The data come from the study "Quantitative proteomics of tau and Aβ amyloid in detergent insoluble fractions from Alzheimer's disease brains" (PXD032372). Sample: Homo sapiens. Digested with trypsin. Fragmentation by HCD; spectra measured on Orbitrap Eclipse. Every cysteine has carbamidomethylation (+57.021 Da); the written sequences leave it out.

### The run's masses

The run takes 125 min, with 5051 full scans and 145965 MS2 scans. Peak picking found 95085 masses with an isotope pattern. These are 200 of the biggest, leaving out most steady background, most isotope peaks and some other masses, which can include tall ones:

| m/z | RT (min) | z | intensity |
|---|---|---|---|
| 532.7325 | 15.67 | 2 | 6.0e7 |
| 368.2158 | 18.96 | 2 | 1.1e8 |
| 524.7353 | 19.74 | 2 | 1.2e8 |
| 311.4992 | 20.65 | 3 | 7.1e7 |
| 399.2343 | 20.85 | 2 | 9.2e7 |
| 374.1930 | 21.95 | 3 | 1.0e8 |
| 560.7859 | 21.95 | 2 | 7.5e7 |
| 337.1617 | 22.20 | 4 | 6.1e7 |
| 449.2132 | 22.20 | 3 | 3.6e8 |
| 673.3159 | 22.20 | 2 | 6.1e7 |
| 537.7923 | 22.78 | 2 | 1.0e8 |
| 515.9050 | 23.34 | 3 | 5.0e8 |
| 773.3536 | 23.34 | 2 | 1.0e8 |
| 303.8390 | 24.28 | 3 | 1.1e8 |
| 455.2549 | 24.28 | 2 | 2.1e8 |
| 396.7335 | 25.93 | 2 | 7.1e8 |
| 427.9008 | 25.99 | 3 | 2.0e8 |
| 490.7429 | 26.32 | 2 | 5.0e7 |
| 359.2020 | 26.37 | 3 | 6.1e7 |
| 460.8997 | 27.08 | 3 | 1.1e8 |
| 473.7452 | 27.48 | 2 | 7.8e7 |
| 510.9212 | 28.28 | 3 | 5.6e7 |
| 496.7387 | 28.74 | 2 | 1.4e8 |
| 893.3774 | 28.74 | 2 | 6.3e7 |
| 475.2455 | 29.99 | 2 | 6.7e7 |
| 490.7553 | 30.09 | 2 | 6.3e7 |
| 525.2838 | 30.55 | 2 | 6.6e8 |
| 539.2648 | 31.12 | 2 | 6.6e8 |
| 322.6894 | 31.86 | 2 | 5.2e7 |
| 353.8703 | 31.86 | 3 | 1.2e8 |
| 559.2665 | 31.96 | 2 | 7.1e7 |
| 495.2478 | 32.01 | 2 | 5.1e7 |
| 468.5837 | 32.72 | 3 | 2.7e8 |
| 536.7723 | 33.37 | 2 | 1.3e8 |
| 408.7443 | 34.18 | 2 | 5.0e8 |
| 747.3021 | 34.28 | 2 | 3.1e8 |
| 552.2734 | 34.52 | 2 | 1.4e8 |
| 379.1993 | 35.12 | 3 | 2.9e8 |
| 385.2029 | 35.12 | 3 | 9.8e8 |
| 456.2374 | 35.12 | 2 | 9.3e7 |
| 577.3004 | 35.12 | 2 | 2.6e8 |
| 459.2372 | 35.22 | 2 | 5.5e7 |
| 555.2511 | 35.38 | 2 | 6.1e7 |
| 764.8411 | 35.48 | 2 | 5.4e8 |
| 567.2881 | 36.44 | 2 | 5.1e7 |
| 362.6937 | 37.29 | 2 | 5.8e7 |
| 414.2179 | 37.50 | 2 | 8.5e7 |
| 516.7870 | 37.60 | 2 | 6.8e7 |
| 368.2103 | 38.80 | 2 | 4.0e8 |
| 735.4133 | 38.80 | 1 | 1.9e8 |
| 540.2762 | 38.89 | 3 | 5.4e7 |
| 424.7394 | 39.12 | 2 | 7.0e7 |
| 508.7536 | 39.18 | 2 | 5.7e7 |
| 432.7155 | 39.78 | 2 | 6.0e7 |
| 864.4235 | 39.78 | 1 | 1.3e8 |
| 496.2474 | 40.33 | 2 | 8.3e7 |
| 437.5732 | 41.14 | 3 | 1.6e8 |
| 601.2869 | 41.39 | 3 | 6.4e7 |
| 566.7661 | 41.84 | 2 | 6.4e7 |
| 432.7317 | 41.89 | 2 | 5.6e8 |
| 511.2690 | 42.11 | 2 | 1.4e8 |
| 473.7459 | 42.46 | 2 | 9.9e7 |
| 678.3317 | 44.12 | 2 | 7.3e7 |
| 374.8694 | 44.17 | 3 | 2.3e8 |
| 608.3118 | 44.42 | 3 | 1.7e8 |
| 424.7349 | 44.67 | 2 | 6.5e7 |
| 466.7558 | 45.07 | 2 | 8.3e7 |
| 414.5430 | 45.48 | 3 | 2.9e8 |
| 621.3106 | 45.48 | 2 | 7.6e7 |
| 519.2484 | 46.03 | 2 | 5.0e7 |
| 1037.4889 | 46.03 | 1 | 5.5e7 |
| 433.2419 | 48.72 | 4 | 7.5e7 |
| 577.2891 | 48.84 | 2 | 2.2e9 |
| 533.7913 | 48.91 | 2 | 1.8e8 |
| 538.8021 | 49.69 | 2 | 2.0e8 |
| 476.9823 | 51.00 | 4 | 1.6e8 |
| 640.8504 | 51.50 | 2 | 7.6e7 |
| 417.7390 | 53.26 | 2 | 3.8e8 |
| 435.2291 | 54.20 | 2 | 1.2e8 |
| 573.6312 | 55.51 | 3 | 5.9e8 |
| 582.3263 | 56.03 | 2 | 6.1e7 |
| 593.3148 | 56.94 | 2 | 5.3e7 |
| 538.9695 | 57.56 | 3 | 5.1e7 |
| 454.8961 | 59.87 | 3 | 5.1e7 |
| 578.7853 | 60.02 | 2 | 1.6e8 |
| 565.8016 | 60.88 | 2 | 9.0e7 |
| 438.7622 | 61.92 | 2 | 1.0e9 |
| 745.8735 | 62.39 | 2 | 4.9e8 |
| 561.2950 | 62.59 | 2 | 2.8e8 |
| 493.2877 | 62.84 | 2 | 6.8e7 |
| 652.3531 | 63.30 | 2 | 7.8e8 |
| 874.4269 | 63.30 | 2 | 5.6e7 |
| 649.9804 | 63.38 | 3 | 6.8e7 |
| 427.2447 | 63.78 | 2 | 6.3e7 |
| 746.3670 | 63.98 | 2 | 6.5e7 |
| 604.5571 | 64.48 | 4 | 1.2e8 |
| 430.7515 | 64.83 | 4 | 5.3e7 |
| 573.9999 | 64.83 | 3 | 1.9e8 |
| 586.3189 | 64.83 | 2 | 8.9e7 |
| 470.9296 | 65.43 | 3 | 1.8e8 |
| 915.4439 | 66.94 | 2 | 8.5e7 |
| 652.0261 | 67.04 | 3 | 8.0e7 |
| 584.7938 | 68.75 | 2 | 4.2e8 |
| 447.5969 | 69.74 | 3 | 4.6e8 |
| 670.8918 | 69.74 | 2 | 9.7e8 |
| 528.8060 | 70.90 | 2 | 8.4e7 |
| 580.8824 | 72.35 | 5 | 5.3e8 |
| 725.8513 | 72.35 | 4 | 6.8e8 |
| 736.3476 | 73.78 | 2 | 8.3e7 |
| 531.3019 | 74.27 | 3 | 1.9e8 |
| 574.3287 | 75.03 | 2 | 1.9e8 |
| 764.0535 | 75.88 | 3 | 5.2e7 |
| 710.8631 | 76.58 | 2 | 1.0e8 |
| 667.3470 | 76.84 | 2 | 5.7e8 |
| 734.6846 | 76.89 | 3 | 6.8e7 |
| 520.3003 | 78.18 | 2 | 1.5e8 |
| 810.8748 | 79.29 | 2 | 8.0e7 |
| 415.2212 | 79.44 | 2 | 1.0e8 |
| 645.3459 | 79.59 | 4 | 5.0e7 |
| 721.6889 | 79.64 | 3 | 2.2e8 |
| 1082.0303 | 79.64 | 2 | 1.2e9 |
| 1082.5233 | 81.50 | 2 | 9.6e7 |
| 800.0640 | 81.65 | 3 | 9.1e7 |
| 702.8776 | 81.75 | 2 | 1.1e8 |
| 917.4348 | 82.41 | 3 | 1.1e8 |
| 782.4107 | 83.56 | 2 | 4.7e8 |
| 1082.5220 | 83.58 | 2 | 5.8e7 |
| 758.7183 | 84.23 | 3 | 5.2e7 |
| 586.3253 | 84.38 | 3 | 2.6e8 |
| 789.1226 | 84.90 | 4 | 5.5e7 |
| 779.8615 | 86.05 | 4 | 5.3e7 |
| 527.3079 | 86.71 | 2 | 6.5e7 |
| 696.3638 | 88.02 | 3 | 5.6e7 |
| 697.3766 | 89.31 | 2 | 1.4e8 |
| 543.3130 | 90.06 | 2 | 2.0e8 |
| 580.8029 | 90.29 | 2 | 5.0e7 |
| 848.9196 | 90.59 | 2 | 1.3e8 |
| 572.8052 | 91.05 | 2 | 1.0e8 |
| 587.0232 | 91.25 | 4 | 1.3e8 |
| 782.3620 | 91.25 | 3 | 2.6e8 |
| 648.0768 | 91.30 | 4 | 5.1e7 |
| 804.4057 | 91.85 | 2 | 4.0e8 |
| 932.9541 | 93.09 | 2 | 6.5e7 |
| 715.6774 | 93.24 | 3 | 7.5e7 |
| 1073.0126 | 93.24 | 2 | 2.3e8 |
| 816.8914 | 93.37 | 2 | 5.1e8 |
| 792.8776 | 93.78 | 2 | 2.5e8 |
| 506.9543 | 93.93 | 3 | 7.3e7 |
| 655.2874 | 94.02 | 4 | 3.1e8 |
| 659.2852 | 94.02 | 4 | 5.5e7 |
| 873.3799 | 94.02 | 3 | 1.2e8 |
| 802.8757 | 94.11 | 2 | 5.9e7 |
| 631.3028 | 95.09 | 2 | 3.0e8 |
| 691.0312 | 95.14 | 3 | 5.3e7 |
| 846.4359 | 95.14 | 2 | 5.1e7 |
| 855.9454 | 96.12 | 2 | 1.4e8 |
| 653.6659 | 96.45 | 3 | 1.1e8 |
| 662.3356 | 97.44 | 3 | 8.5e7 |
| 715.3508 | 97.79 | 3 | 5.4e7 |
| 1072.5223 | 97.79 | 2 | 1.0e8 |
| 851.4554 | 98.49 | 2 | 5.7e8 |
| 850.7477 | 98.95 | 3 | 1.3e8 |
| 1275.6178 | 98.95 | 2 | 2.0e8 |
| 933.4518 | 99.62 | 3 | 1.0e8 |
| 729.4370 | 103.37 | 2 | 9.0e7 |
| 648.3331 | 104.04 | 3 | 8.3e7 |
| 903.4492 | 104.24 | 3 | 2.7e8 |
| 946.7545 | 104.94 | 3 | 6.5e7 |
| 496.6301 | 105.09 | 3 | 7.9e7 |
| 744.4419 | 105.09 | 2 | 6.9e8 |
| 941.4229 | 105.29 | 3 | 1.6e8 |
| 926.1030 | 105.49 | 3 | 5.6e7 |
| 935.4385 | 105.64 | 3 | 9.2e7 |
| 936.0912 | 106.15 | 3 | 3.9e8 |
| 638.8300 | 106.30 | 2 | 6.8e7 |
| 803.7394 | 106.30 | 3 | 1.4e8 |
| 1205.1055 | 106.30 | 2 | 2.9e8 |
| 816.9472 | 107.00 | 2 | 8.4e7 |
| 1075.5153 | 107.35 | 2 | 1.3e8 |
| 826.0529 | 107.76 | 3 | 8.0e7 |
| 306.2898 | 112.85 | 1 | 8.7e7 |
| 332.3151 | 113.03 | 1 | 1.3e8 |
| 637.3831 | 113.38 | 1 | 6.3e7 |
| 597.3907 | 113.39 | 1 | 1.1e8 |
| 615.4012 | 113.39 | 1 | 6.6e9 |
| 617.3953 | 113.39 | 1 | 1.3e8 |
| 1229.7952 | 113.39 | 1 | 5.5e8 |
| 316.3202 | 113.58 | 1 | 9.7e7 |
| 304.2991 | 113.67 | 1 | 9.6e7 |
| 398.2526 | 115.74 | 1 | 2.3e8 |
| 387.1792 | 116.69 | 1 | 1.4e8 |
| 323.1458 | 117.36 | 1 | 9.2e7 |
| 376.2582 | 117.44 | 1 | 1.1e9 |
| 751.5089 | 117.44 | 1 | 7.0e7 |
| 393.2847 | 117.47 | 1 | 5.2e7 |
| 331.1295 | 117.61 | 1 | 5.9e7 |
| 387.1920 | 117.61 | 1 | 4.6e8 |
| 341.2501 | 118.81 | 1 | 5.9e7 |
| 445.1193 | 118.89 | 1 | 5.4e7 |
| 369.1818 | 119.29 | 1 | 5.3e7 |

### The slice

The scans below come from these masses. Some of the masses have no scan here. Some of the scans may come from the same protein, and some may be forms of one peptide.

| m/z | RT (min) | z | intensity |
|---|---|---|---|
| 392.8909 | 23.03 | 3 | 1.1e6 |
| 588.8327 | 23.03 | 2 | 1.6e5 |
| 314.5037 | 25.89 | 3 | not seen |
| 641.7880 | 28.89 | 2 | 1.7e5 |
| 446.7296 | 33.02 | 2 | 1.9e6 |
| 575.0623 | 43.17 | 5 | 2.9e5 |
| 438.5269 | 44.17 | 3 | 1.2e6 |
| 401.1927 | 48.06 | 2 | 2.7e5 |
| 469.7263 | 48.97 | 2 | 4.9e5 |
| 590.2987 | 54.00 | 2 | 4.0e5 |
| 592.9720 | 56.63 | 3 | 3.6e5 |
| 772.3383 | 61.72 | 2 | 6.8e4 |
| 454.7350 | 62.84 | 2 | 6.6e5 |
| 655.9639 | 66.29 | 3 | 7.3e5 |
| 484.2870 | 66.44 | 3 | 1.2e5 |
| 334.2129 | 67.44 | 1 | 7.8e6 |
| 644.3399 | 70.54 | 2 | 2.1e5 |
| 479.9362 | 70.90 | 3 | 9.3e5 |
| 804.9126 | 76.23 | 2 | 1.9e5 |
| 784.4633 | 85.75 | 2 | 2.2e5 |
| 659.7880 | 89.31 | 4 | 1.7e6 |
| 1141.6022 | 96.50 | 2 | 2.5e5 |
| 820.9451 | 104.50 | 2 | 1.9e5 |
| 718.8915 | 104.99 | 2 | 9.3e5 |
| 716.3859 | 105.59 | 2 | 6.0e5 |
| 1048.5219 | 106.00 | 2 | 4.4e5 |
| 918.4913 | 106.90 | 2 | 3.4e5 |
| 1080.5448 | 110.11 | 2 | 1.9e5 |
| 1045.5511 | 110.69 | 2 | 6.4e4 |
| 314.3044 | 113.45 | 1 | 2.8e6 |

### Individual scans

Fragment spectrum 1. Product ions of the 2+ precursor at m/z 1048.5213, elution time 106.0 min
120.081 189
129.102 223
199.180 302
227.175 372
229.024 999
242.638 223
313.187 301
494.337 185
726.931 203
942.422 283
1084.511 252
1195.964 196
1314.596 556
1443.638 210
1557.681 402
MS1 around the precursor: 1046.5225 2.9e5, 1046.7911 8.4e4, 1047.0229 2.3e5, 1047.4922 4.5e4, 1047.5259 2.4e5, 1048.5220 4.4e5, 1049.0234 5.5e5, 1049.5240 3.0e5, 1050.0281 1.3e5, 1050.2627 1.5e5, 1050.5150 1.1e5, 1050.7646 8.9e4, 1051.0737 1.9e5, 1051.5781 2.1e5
What each peak is: 1084.511 y9; 1314.596 y11 +TE; 1443.638 y12 +E; 1557.681 y13 +N; 227.175 b2 +LL; 129.102 y1-H2O; 199.180 a2; 313.187 internal LAQ; 120.081 Imm-F
Likeliest peptide: LLAQLNETEAAFDEFWAK (0.90)
From: Guanine nucleotide exchange factor DBS (MCF2L, O15068)

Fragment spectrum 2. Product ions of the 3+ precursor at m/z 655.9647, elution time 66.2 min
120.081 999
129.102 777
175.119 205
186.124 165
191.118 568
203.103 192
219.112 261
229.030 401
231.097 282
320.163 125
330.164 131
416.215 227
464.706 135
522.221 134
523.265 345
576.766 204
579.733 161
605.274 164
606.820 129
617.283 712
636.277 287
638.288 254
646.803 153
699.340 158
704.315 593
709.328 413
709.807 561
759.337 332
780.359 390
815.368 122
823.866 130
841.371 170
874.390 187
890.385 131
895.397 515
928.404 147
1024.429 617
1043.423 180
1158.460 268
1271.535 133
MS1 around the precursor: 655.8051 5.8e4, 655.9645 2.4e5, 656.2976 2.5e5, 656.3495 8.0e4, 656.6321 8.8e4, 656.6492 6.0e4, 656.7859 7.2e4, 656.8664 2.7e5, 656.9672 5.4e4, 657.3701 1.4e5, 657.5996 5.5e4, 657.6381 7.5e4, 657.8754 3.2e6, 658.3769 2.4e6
What each peak is: 175.119 y1 +R; 617.283 y5; 704.315 y6 +S; 841.371 y7 +H; 928.404 y8 +S; 464.706 y8++; 1043.423 y9 +D; 522.221 y9++; 1158.460 y10 +D; 579.733 y10++; 1271.535 y11 +L; 636.277 y11++; 709.807 y12++ +F; 823.866 y14++ +EV; 874.390 y15++ +T; 219.112 b2 +AF; 320.163 b3 +T; 191.118 a2; 203.103 internal TE-CO; 231.097 internal TE; 330.164 internal TEV; 120.081 Imm-F
Likeliest peptide: AFTEVFLDDSHSPANCR (0.99)
From: Autophagy-related protein 2 homolog B (ATG2B, Q96BY7)

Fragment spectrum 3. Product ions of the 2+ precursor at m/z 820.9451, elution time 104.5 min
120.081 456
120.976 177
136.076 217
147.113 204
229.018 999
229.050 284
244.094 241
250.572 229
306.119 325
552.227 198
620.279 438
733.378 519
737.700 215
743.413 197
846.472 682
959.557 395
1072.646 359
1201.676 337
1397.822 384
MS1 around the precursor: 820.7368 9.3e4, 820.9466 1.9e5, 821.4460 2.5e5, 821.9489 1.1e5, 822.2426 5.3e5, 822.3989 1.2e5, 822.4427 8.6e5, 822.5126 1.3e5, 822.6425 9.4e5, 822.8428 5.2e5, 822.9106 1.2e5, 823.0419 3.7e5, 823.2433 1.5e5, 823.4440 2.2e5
What each peak is: 733.378 y6; 846.472 y7 +L; 959.557 y8 +L; 1072.646 y9 +L; 1201.676 y10 +E; 1397.822 y12 +PV; 244.094 b2 +QD; 552.227 b5-NH3
Likeliest peptide: QDPVELLLLSTQER (0.90)
From: Diacylglycerol lipase-alpha (DAGLA, Q9Y4D2)

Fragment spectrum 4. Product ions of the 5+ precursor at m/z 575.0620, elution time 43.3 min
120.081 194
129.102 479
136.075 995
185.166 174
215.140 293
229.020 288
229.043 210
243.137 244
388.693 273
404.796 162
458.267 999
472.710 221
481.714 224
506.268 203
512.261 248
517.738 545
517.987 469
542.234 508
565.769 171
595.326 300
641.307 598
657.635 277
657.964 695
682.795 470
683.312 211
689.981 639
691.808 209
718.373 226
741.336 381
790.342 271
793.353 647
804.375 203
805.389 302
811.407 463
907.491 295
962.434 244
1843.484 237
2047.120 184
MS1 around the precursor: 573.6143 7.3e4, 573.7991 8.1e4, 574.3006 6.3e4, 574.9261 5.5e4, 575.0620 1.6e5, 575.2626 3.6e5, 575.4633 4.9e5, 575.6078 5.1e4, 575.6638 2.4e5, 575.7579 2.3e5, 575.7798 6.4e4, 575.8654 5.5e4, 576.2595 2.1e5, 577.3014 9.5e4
What each peak is: 458.267 y4; 595.326 y5 +H; 811.407 y7 +SE; 506.268 y9++ +SL; 793.353 y14++; 657.635 y17+++ +PCK; 689.981 y18+++ +P; 542.234 b4; 641.307 b5 +V; 804.375 b6 +Y; 683.312 b11-H2O++; 741.336 b12-NH3++; 120.081 Imm-F; 136.075 Imm-Y
Likeliest peptide: FQHEVYPPCKPDCDSSLSEHPVSR (0.90)
From: Autophagy-related protein 2 homolog B (ATG2B, Q96BY7)

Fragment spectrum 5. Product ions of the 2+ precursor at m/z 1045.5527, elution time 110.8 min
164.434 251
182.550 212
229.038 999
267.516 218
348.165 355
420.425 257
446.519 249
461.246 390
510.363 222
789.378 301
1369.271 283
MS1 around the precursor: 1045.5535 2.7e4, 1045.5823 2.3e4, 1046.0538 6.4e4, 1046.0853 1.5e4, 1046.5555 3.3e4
What each peak is: 789.378 y8; 348.165 b3 +(pyro)-QVH; 461.246 b4 +L
Likeliest peptide: (pyro)-QVHLLLDMLAAIAGPENSSK (0.60); or other (0.40)
From: Autophagy-related protein 2 homolog B (ATG2B, Q96BY7), if the peptide is right

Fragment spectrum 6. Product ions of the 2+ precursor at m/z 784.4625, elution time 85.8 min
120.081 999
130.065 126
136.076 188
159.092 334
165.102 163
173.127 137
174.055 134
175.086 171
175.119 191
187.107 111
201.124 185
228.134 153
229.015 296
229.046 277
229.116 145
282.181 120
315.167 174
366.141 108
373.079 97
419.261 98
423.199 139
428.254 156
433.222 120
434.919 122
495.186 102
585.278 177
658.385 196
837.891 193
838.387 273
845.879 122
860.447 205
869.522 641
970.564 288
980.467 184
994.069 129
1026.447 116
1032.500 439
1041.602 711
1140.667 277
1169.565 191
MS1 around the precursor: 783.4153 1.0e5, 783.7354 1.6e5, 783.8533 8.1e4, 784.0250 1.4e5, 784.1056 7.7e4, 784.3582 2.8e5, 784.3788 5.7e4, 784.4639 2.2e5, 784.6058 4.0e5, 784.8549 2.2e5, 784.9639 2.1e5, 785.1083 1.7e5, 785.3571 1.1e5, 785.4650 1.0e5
What each peak is: 175.119 y1 +R; 869.522 y8; 970.564 y9 +T; 1041.602 y10 +A; 1140.667 y11 +V; 201.124 b2 +IS; 428.254 b4 +VQ; 282.181 b3-H2O; 173.127 a2; 315.167 internal SVQ
Likeliest peptide: ISVQVATPALNLSVR (0.90)
From: Autophagy-related protein 2 homolog B (ATG2B, Q96BY7)

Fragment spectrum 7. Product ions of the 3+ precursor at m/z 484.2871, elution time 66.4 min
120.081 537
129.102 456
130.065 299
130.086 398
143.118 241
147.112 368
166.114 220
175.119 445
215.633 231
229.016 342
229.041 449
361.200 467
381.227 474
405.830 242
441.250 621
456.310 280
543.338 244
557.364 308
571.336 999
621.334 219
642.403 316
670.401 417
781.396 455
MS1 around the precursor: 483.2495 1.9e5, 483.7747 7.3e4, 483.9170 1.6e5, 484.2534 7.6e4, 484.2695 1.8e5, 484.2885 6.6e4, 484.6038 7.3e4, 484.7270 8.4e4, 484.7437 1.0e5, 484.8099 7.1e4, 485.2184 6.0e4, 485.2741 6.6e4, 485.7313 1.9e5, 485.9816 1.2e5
What each peak is: nothing assigned
Likeliest peptide: no confident match
Part of the spectrum fits: RFGPLVVDWPHK (3+, m/z 484.27): 147.112 y1; 361.200 b3; 381.227 y3; 571.336 b5; 670.401 b6; 781.396 y6

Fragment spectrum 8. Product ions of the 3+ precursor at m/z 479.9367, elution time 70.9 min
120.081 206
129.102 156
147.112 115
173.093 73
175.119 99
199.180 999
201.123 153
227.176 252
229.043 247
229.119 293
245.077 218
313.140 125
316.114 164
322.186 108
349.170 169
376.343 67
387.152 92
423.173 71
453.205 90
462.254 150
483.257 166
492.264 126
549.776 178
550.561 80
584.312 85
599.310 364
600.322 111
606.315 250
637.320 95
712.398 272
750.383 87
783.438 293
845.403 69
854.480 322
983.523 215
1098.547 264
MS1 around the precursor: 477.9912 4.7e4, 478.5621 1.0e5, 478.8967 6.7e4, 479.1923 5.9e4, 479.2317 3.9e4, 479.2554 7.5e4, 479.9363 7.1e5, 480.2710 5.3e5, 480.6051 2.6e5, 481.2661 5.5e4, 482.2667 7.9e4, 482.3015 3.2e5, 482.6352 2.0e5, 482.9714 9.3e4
What each peak is: 147.112 y1 +K; 349.170 y3 +SD; 462.254 y4 +L; 599.310 y5 +H; 712.398 y6 +L; 783.438 y7 +A; 854.480 y8 +A; 983.523 y9 +E; 492.264 y9++; 1098.547 y10 +D; 549.776 y10++; 606.315 y11++ +L; 227.176 b2 +II; 129.102 y1-H2O; 483.257 y9-H2O++; 199.180 a2; 201.123 internal LS; 229.119 internal LD; 245.077 internal DE; 316.114 internal DEA; 322.186 internal ALH; 387.152 internal DEAA
Likeliest peptide: IILDEAALHLSDK (0.99)
From: Autophagy-related protein 2 homolog B (ATG2B, Q96BY7)

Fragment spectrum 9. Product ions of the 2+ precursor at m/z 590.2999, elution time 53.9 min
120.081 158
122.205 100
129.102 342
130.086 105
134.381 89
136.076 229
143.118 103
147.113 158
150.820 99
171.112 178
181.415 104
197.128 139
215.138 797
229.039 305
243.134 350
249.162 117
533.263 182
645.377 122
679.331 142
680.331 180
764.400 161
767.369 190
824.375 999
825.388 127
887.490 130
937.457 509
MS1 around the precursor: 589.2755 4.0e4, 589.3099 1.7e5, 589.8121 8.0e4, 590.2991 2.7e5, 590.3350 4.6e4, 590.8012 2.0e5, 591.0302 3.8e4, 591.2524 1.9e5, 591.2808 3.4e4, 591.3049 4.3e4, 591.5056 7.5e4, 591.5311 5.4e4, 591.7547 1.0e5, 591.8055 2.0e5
What each peak is: 147.113 y1 +K; 533.263 y4 +QEE; 680.331 y5 +F; 767.369 y6 +S; 824.375 y7 +G; 937.457 y8 +I; 243.134 b2 +EL; 129.102 y1-H2O; 130.086 y1-NH3; 215.138 a2; 143.118 internal IG-CO; 171.112 internal IG; 120.081 Imm-F
Likeliest peptide: ELIGSFQEEK (0.99)
From: Autophagy-related protein 2 homolog B (ATG2B, Q96BY7)

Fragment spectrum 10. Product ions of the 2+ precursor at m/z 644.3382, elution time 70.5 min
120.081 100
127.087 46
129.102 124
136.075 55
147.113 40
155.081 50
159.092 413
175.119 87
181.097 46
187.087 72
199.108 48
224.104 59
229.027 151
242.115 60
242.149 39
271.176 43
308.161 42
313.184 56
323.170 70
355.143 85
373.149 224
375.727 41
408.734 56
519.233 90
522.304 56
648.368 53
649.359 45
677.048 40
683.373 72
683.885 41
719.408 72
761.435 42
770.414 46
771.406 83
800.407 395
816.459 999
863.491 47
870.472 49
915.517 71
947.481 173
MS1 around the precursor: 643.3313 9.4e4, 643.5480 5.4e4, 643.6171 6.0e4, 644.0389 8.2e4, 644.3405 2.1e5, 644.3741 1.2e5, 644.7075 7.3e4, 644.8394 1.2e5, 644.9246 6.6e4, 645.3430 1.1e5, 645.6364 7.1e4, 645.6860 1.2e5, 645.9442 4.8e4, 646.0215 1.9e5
What each peak is: 175.119 y1 +R; 648.368 y6; 719.408 y7 +A; 816.459 y8 +P; 408.734 y8++; 915.517 y9 +V; 373.149 b3 +EGW; 355.143 b3-H2O; 159.092 Imm-W
Likeliest peptide: EGWVPASSLSVR (0.90)
From: Guanine nucleotide exchange factor DBS (MCF2L, O15068)
Probably co-isolated: GPSVFPLAPCSR (2+, m/z 644.33): 155.081 b2; 242.115 b3; 519.233 y4; 800.407 y7; 947.481 y8

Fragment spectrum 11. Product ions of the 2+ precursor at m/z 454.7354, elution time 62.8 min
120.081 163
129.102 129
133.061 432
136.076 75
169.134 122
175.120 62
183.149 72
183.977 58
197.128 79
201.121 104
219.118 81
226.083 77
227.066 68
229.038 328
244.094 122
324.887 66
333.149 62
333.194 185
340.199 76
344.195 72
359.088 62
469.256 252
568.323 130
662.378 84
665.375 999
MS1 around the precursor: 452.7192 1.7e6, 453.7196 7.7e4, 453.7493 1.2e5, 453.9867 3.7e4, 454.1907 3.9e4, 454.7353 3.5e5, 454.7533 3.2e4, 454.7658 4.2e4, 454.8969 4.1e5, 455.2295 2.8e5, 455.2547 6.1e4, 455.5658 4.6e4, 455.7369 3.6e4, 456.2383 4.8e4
What each peak is: 175.120 y1 +R; 469.256 y3 +FF; 568.323 y4 +V; 665.375 y5 +P; 333.194 y5++; 244.094 b2 +DQ; 226.083 b2-H2O; 227.066 b2-NH3; 169.134 internal PV-CO; 197.128 internal PV; 344.195 internal PVF; 120.081 Imm-F
Likeliest peptide: DQPVFFR (0.98)
From: Autophagy-related protein 2 homolog B (ATG2B, Q96BY7)

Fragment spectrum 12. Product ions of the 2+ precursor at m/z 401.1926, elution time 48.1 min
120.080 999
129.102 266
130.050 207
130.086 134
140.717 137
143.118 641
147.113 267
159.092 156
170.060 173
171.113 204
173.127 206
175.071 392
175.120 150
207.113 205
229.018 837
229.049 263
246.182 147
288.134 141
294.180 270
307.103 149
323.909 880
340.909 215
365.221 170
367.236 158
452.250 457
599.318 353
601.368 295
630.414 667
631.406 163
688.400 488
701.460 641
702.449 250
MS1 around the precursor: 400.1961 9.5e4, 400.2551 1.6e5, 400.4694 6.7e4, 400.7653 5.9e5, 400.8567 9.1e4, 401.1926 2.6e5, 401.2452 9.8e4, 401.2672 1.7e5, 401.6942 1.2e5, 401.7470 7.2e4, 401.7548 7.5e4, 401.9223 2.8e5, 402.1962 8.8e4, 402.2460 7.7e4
What each peak is: 147.113 y1 +K; 294.180 y2 +F; 365.221 y3 +A; 452.250 y4 +S; 599.318 y5 +F; 129.102 y1-H2O; 130.086 y1-NH3; 175.071 a2; 120.080 Imm-F
Likeliest peptide: DSFSAFK (0.99)
From: Autophagy-related protein 2 homolog B (ATG2B, Q96BY7)

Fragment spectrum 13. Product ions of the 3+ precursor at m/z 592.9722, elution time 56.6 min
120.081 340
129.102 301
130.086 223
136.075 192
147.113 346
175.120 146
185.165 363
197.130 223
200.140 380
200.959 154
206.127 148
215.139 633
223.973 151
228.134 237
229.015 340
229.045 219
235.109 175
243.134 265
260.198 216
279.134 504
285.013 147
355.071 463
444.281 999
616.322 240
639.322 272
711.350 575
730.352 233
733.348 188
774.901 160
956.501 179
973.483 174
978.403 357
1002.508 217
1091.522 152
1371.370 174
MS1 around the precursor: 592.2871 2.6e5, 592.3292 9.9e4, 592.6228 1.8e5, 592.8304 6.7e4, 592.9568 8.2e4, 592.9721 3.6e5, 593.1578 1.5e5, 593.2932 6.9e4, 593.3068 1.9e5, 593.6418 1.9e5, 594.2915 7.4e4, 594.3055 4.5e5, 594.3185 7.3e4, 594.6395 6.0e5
What each peak is: 147.113 y1 +K; 260.198 y2 +I; 444.281 y4 +PS; 1002.508 y9; 639.322 y11++ +FQ; 711.350 y13++ +GS; 243.134 b2 +EL; 129.102 y1-H2O; 130.086 y1-NH3; 215.139 a2; 235.109 internal SF; 120.081 Imm-F
Likeliest peptide: ELIGSFQEEKGDPSIK (0.99)
From: Autophagy-related protein 2 homolog B (ATG2B, Q96BY7)

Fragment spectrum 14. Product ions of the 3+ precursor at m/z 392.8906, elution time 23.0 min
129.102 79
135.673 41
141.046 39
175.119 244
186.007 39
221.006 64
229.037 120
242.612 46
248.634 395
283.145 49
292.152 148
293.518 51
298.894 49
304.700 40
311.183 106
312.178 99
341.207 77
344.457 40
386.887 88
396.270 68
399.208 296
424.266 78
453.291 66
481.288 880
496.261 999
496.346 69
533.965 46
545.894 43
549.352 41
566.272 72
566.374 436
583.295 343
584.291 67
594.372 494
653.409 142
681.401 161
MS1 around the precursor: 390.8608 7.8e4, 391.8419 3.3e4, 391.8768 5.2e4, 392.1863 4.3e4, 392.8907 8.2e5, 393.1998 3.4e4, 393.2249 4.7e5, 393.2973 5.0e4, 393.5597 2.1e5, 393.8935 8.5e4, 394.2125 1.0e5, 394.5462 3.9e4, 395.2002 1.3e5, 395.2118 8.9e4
What each peak is: 175.119 y1 +R; 312.178 y2 +H; 399.208 y3 +S; 496.261 y4 +P; 248.634 y4++; 583.295 y5 +S; 292.152 y5++; 311.183 b3 +RPG; 424.266 b4 +I; 481.288 b5 +G; 594.372 b6 +L; 681.401 b7 +S; 341.207 b7++; 566.272 y5-NH3; 283.145 y5-H2O++; 396.270 a4; 453.291 a5; 566.374 a6; 653.409 a7; 386.887 precursor-H2O+++
Likeliest peptide: RPGIGLSPSHR (0.99)
From: Auxilin (DNAJC6, O75061)

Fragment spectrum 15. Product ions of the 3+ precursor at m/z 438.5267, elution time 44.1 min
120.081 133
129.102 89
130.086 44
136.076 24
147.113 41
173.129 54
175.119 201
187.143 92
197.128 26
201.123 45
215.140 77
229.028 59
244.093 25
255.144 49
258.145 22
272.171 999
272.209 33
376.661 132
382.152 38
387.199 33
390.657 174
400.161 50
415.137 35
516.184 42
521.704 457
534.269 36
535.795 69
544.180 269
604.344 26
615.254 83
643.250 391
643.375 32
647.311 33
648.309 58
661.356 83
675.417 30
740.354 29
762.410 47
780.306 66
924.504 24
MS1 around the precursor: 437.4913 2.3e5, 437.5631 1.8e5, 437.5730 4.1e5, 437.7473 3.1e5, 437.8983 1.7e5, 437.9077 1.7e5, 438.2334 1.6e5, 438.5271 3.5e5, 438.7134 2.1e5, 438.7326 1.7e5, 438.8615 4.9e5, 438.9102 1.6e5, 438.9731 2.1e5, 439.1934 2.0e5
What each peak is: 175.119 y1 +R; 272.171 y2 +P; 387.199 y3 +D; 400.161 b7++; 521.704 b9++ +QD; 255.144 y2-NH3; 244.093 internal QD; 120.081 Imm-F
Likeliest peptide: (pyro)-QFGSVCHQDPR (0.85); or other (0.15)
From: Inactive rhomboid protein 1 (RHBDF1, Q96CC6)

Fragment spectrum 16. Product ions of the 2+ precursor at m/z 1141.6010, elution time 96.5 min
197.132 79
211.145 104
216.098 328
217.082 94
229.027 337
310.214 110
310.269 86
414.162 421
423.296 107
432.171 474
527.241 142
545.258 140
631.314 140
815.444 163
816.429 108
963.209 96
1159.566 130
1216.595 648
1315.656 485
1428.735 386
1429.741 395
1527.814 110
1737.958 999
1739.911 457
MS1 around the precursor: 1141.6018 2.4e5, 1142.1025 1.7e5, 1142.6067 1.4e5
What each peak is: 631.314 y6; 815.444 y8 +AI; 1159.566 y11 +TQD; 1216.595 y12 +G; 1315.656 y13 +V; 1428.735 y14 +L; 1527.814 y15 +V; 1737.958 y17 +PL; 216.098 b2 +NT; 432.171 b4 +SE; 545.258 b5 +I; 414.162 b4-H2O; 527.241 b5-H2O; 211.145 internal IP; 217.082 internal SE; 310.214 internal PLV; 423.296 internal IPLV; 1429.741 y14 M+1
Likeliest peptide: NTSEIPLVLVGTQDAISSANPR (0.90)
From: Arf-GAP with GTPase, ANK repeat and PH domain-containing protein 1 (AGAP1, Q9UPQ3)

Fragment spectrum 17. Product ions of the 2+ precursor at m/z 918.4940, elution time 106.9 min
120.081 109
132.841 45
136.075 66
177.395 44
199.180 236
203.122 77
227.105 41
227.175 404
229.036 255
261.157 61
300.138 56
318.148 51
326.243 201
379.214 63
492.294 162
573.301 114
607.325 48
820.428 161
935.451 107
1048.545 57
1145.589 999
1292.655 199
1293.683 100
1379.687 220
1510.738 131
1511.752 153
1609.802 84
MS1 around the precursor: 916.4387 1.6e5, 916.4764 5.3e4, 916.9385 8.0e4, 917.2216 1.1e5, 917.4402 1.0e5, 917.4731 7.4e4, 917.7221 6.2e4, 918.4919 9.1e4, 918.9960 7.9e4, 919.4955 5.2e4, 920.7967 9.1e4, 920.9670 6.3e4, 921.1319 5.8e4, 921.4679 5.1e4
What each peak is: 379.214 y3 +GFR; 492.294 y4 +I; 607.325 y5 +D; 820.428 y7 +NV; 935.451 y8 +D; 1048.545 y9 +L; 1145.589 y10 +P; 573.301 y10++; 1292.655 y11 +F; 1379.687 y12 +S; 1510.738 y13 +M; 1609.802 y14 +V; 227.175 b2 +II; 326.243 b3 +V; 199.180 a2; 300.138 internal VMS-H2O; 318.148 internal VMS; 120.081 Imm-F; 1511.752 y13 M+1
Likeliest peptide: IIVMSFPLDNVDIGFR (0.99)
From: Auxilin (DNAJC6, O75061)

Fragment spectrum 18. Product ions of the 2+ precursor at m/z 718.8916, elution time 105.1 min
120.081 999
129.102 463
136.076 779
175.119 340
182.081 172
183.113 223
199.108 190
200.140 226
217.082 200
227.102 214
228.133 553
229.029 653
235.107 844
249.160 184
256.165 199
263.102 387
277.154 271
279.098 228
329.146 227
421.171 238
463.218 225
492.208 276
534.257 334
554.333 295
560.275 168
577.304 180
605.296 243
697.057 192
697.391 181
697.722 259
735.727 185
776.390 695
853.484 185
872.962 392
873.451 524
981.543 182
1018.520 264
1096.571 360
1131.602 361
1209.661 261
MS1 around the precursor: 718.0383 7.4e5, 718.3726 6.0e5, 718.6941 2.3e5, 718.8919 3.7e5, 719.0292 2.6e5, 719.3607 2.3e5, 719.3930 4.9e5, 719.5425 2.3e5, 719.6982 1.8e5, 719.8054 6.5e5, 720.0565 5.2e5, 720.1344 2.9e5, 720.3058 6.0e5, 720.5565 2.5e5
What each peak is: 554.333 y4; 853.484 y7 +DAL; 981.543 y8 +Q; 1096.571 y9 +D; 1209.661 y10 +I; 228.133 b2 +LN; 129.102 y1-H2O; 200.140 a2; 120.081 Imm-F
Likeliest peptide: LNIDQDALFFLK (0.90)
From: Autophagy-related protein 2 homolog B (ATG2B, Q96BY7)

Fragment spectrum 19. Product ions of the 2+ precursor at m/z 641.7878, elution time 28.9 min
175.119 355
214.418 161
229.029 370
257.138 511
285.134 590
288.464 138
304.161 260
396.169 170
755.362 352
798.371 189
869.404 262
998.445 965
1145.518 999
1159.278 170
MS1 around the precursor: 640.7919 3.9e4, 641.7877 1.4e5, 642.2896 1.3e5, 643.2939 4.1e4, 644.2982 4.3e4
What each peak is: 175.119 y1 +R; 304.161 y2 +E; 798.371 y6; 869.404 y7 +A; 998.445 y8 +E; 1145.518 y9 +F; 285.134 b2 +HF; 396.169 b3-H2O; 257.138 a2
Likeliest peptide: HFEATTYEER (0.99)
From: Arf-GAP with GTPase, ANK repeat and PH domain-containing protein 1 (AGAP1, Q9UPQ3) (or a close relative)

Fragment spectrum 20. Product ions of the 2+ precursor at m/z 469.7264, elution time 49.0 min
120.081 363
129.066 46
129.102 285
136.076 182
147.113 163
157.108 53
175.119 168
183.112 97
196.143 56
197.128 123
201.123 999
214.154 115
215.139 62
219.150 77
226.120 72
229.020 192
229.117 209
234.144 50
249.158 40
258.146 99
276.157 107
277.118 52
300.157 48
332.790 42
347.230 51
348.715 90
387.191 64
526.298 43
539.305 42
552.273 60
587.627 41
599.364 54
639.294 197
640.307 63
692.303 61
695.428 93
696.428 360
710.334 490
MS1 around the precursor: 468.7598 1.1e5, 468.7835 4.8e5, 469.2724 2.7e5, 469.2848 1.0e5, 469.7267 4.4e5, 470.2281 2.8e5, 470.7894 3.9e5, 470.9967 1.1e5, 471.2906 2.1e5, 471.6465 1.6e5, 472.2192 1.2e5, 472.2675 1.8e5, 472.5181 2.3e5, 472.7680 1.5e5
What each peak is: 147.113 y1 +K; 276.157 y2 +E; 552.273 y4 +FE; 639.294 y5 +S; 710.334 y6 +A; 229.117 b2 +DL; 300.157 b3 +A; 387.191 b4 +S; 129.102 y1-H2O; 258.146 y2-H2O; 201.123 a2; 277.118 internal FE; 120.081 Imm-F
Likeliest peptide: DLASFEEK (0.99)
From: Guanine nucleotide exchange factor DBS (MCF2L, O15068)

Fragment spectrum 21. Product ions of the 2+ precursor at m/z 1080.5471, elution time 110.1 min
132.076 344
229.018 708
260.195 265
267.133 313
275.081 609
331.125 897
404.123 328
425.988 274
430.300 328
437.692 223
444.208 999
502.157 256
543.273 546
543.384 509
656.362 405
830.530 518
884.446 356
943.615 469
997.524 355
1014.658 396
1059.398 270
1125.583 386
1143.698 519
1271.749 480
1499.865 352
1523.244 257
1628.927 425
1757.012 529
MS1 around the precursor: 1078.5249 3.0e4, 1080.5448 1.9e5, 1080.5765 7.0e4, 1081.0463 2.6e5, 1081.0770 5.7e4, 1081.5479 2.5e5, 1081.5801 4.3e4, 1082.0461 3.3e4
What each peak is: 260.195 y2 +LK; 430.300 y4 +GI; 543.384 y5 +L; 830.530 y8 +SSI; 943.615 y9 +L; 1014.658 y10 +A; 1143.698 y11 +E; 1271.749 y12 +Q; 1499.865 y14 +DL; 1628.927 y15 +E; 275.081 b2 +NC; 404.123 b3 +E
Likeliest peptide: NCEGAEDLQEALSSILGILK (0.99)
From: Guanine nucleotide exchange factor DBS (MCF2L, O15068)

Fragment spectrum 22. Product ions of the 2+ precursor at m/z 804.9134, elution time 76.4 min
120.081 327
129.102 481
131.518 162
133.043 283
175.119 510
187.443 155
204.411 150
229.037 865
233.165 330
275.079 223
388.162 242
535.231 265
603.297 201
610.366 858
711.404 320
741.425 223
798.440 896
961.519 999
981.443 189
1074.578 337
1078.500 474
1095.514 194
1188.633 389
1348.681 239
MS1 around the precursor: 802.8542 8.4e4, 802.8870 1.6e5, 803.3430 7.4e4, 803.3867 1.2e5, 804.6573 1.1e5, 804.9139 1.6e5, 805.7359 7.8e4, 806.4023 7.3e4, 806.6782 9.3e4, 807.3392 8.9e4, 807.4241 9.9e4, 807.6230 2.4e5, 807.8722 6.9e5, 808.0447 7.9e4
What each peak is: 175.119 y1 +R; 610.366 y6; 711.404 y7 +T; 798.440 y8 +S; 961.519 y9 +Y; 1074.578 y10 +L; 1188.633 y11 +N; 1348.681 y12 +C; 535.231 b4; 981.443 b8-H2O; 1078.500 b9-H2O; 233.165 a2; 275.079 internal CN; 388.162 internal CNL; 120.081 Imm-F; 133.043 Imm-C(cam)
Likeliest peptide: IFCNLYSTPGPAIR (0.99)
From: Auxilin (DNAJC6, O75061)

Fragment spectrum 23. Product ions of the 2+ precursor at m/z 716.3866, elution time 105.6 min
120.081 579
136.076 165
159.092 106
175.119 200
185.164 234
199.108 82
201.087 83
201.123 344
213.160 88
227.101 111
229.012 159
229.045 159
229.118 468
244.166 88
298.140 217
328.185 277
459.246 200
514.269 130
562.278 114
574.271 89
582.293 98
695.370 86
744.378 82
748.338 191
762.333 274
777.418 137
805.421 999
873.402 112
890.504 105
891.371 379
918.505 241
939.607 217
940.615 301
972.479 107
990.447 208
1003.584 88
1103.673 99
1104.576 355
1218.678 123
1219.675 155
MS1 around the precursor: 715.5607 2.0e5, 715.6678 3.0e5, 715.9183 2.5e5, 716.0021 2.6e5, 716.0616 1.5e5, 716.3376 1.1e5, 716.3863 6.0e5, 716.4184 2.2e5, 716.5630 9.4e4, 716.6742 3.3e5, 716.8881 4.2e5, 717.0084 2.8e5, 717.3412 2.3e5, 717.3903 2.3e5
What each peak is: 175.119 y1 +R; 805.421 y6; 918.505 y7 +L; 1104.576 y8 +W; 229.118 b2 +DL; 328.185 b3 +V; 514.269 b4 +W; 201.123 a2; 136.076 Imm-Y; 159.092 Imm-W
Likeliest peptide: DLVWLPIEQYR (0.99)
From: Autophagy-related protein 2 homolog B (ATG2B, Q96BY7)

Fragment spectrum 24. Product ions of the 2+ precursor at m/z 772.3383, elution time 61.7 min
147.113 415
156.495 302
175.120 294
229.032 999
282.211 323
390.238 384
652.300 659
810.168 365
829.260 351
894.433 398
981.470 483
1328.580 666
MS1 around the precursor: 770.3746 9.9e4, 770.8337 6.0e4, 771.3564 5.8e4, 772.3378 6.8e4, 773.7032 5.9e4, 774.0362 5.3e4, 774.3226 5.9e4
What each peak is: 175.120 y1 +R; 652.300 y6; 894.433 y8 +LE; 981.470 y9 +S; 1328.580 y12 +SEM
Likeliest peptide: SQSEMSLEGFSEGR (0.90)
From: Diacylglycerol lipase-alpha (DAGLA, Q9Y4D2)

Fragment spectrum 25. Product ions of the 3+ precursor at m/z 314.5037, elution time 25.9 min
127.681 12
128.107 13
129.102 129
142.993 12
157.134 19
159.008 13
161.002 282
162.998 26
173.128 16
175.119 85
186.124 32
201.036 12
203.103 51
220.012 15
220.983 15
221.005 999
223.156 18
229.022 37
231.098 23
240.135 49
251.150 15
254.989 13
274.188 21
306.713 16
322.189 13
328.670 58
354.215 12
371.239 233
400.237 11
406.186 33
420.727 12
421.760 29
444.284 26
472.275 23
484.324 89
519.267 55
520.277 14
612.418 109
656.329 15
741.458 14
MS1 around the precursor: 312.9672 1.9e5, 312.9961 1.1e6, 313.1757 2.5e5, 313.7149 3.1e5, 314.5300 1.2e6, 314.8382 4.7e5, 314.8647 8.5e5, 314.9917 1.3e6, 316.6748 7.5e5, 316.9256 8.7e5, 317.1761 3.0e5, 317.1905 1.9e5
What each peak is: 175.119 y1 +R; 406.186 y3 +AC; 519.267 y4 +L; 656.329 y5 +H; 328.670 y5++; 420.727 y7++ +AL
Likeliest peptide: TALHLACR (0.90)
From: Arf-GAP with GTPase, ANK repeat and PH domain-containing protein 1 (AGAP1, Q9UPQ3) (or a close relative)
Probably co-isolated: VTEKIPVR (3+, m/z 314.53): 274.188 y2; 371.239 y3; 484.324 y4; 612.418 y5; 741.458 y6

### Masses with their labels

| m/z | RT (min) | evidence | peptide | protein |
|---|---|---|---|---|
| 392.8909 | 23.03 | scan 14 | RPGIGLSPSHR | DNAJC6 |
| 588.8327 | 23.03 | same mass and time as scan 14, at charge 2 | RPGIGLSPSHR | DNAJC6 |
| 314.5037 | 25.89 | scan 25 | TALHLACR | AGAP1 (or a close relative) |
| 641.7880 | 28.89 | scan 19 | HFEATTYEER | AGAP1 (or a close relative) |
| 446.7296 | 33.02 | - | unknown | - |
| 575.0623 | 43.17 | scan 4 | FQHEVYPPCKPDCDSSLSEHPVSR | ATG2B |
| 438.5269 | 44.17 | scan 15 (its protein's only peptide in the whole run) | (pyro)-QFGSVCHQDPR | RHBDF1 (rests on one peptide) |
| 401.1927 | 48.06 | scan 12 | DSFSAFK | ATG2B |
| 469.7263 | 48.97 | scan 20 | DLASFEEK | MCF2L |
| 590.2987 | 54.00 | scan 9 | ELIGSFQEEK | ATG2B |
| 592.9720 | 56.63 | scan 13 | ELIGSFQEEKGDPSIK | ATG2B |
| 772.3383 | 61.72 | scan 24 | SQSEMSLEGFSEGR | DAGLA |
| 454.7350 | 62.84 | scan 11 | DQPVFFR | ATG2B |
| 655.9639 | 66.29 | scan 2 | AFTEVFLDDSHSPANCR | ATG2B |
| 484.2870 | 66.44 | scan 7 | unknown | - |
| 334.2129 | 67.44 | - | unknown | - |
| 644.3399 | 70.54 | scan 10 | EGWVPASSLSVR | MCF2L |
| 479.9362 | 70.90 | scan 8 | IILDEAALHLSDK | ATG2B |
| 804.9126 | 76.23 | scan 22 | IFCNLYSTPGPAIR | DNAJC6 |
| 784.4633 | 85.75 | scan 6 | ISVQVATPALNLSVR | ATG2B |
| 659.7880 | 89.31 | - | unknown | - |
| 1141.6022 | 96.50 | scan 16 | NTSEIPLVLVGTQDAISSANPR | AGAP1 |
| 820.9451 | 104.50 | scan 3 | QDPVELLLLSTQER | DAGLA |
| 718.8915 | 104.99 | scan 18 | LNIDQDALFFLK | ATG2B |
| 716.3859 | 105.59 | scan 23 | DLVWLPIEQYR | ATG2B |
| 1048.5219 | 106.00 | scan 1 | LLAQLNETEAAFDEFWAK | MCF2L |
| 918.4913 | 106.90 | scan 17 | IIVMSFPLDNVDIGFR | DNAJC6 |
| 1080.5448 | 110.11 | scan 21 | NCEGAEDLQEALSSILGILK | MCF2L |
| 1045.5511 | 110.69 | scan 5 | (pyro)-QVHLLLDMLAAIAGPENSSK (uncertain) | ATG2B, if the peptide is right |
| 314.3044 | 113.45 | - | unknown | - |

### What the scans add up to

- Scans 1, 10, 20 and 21: 4 peptides of Guanine nucleotide exchange factor DBS (MCF2L, O15068). These scans cover residues 325-342, 393-400, 787-806 and 1103-1114 of its 1137 residues.
- Scans 2, 4, 6, 8, 9, 11, 12, 13, 18 and 23: 10 peptides of Autophagy-related protein 2 homolog B (ATG2B, Q96BY7). These scans cover residues 724-755, 810-825, 1001-1007, 1282-1294, 1617-1640, 1709-1720, 1803-1809 and 1906-1916 of its 2078 residues. Scan 5 may belong here too.
- Scans 3 and 24: 2 peptides of Diacylglycerol lipase-alpha (DAGLA, Q9Y4D2). These scans cover residues 727-740 and 752-765 of its 1042 residues.
- Scans 14, 17 and 22: 3 peptides of Auxilin (DNAJC6, O75061). These scans cover residues 73-88, 180-193 and 199-209 of its 913 residues.
- Scans 16, 19 and 25: 3 peptides of Arf-GAP with GTPase, ANK repeat and PH domain-containing protein 1 (AGAP1, Q9UPQ3). These scans cover residues 167-188, 567-576 and 771-778 of its 857 residues. 2 of the peptides could also come from a close relative.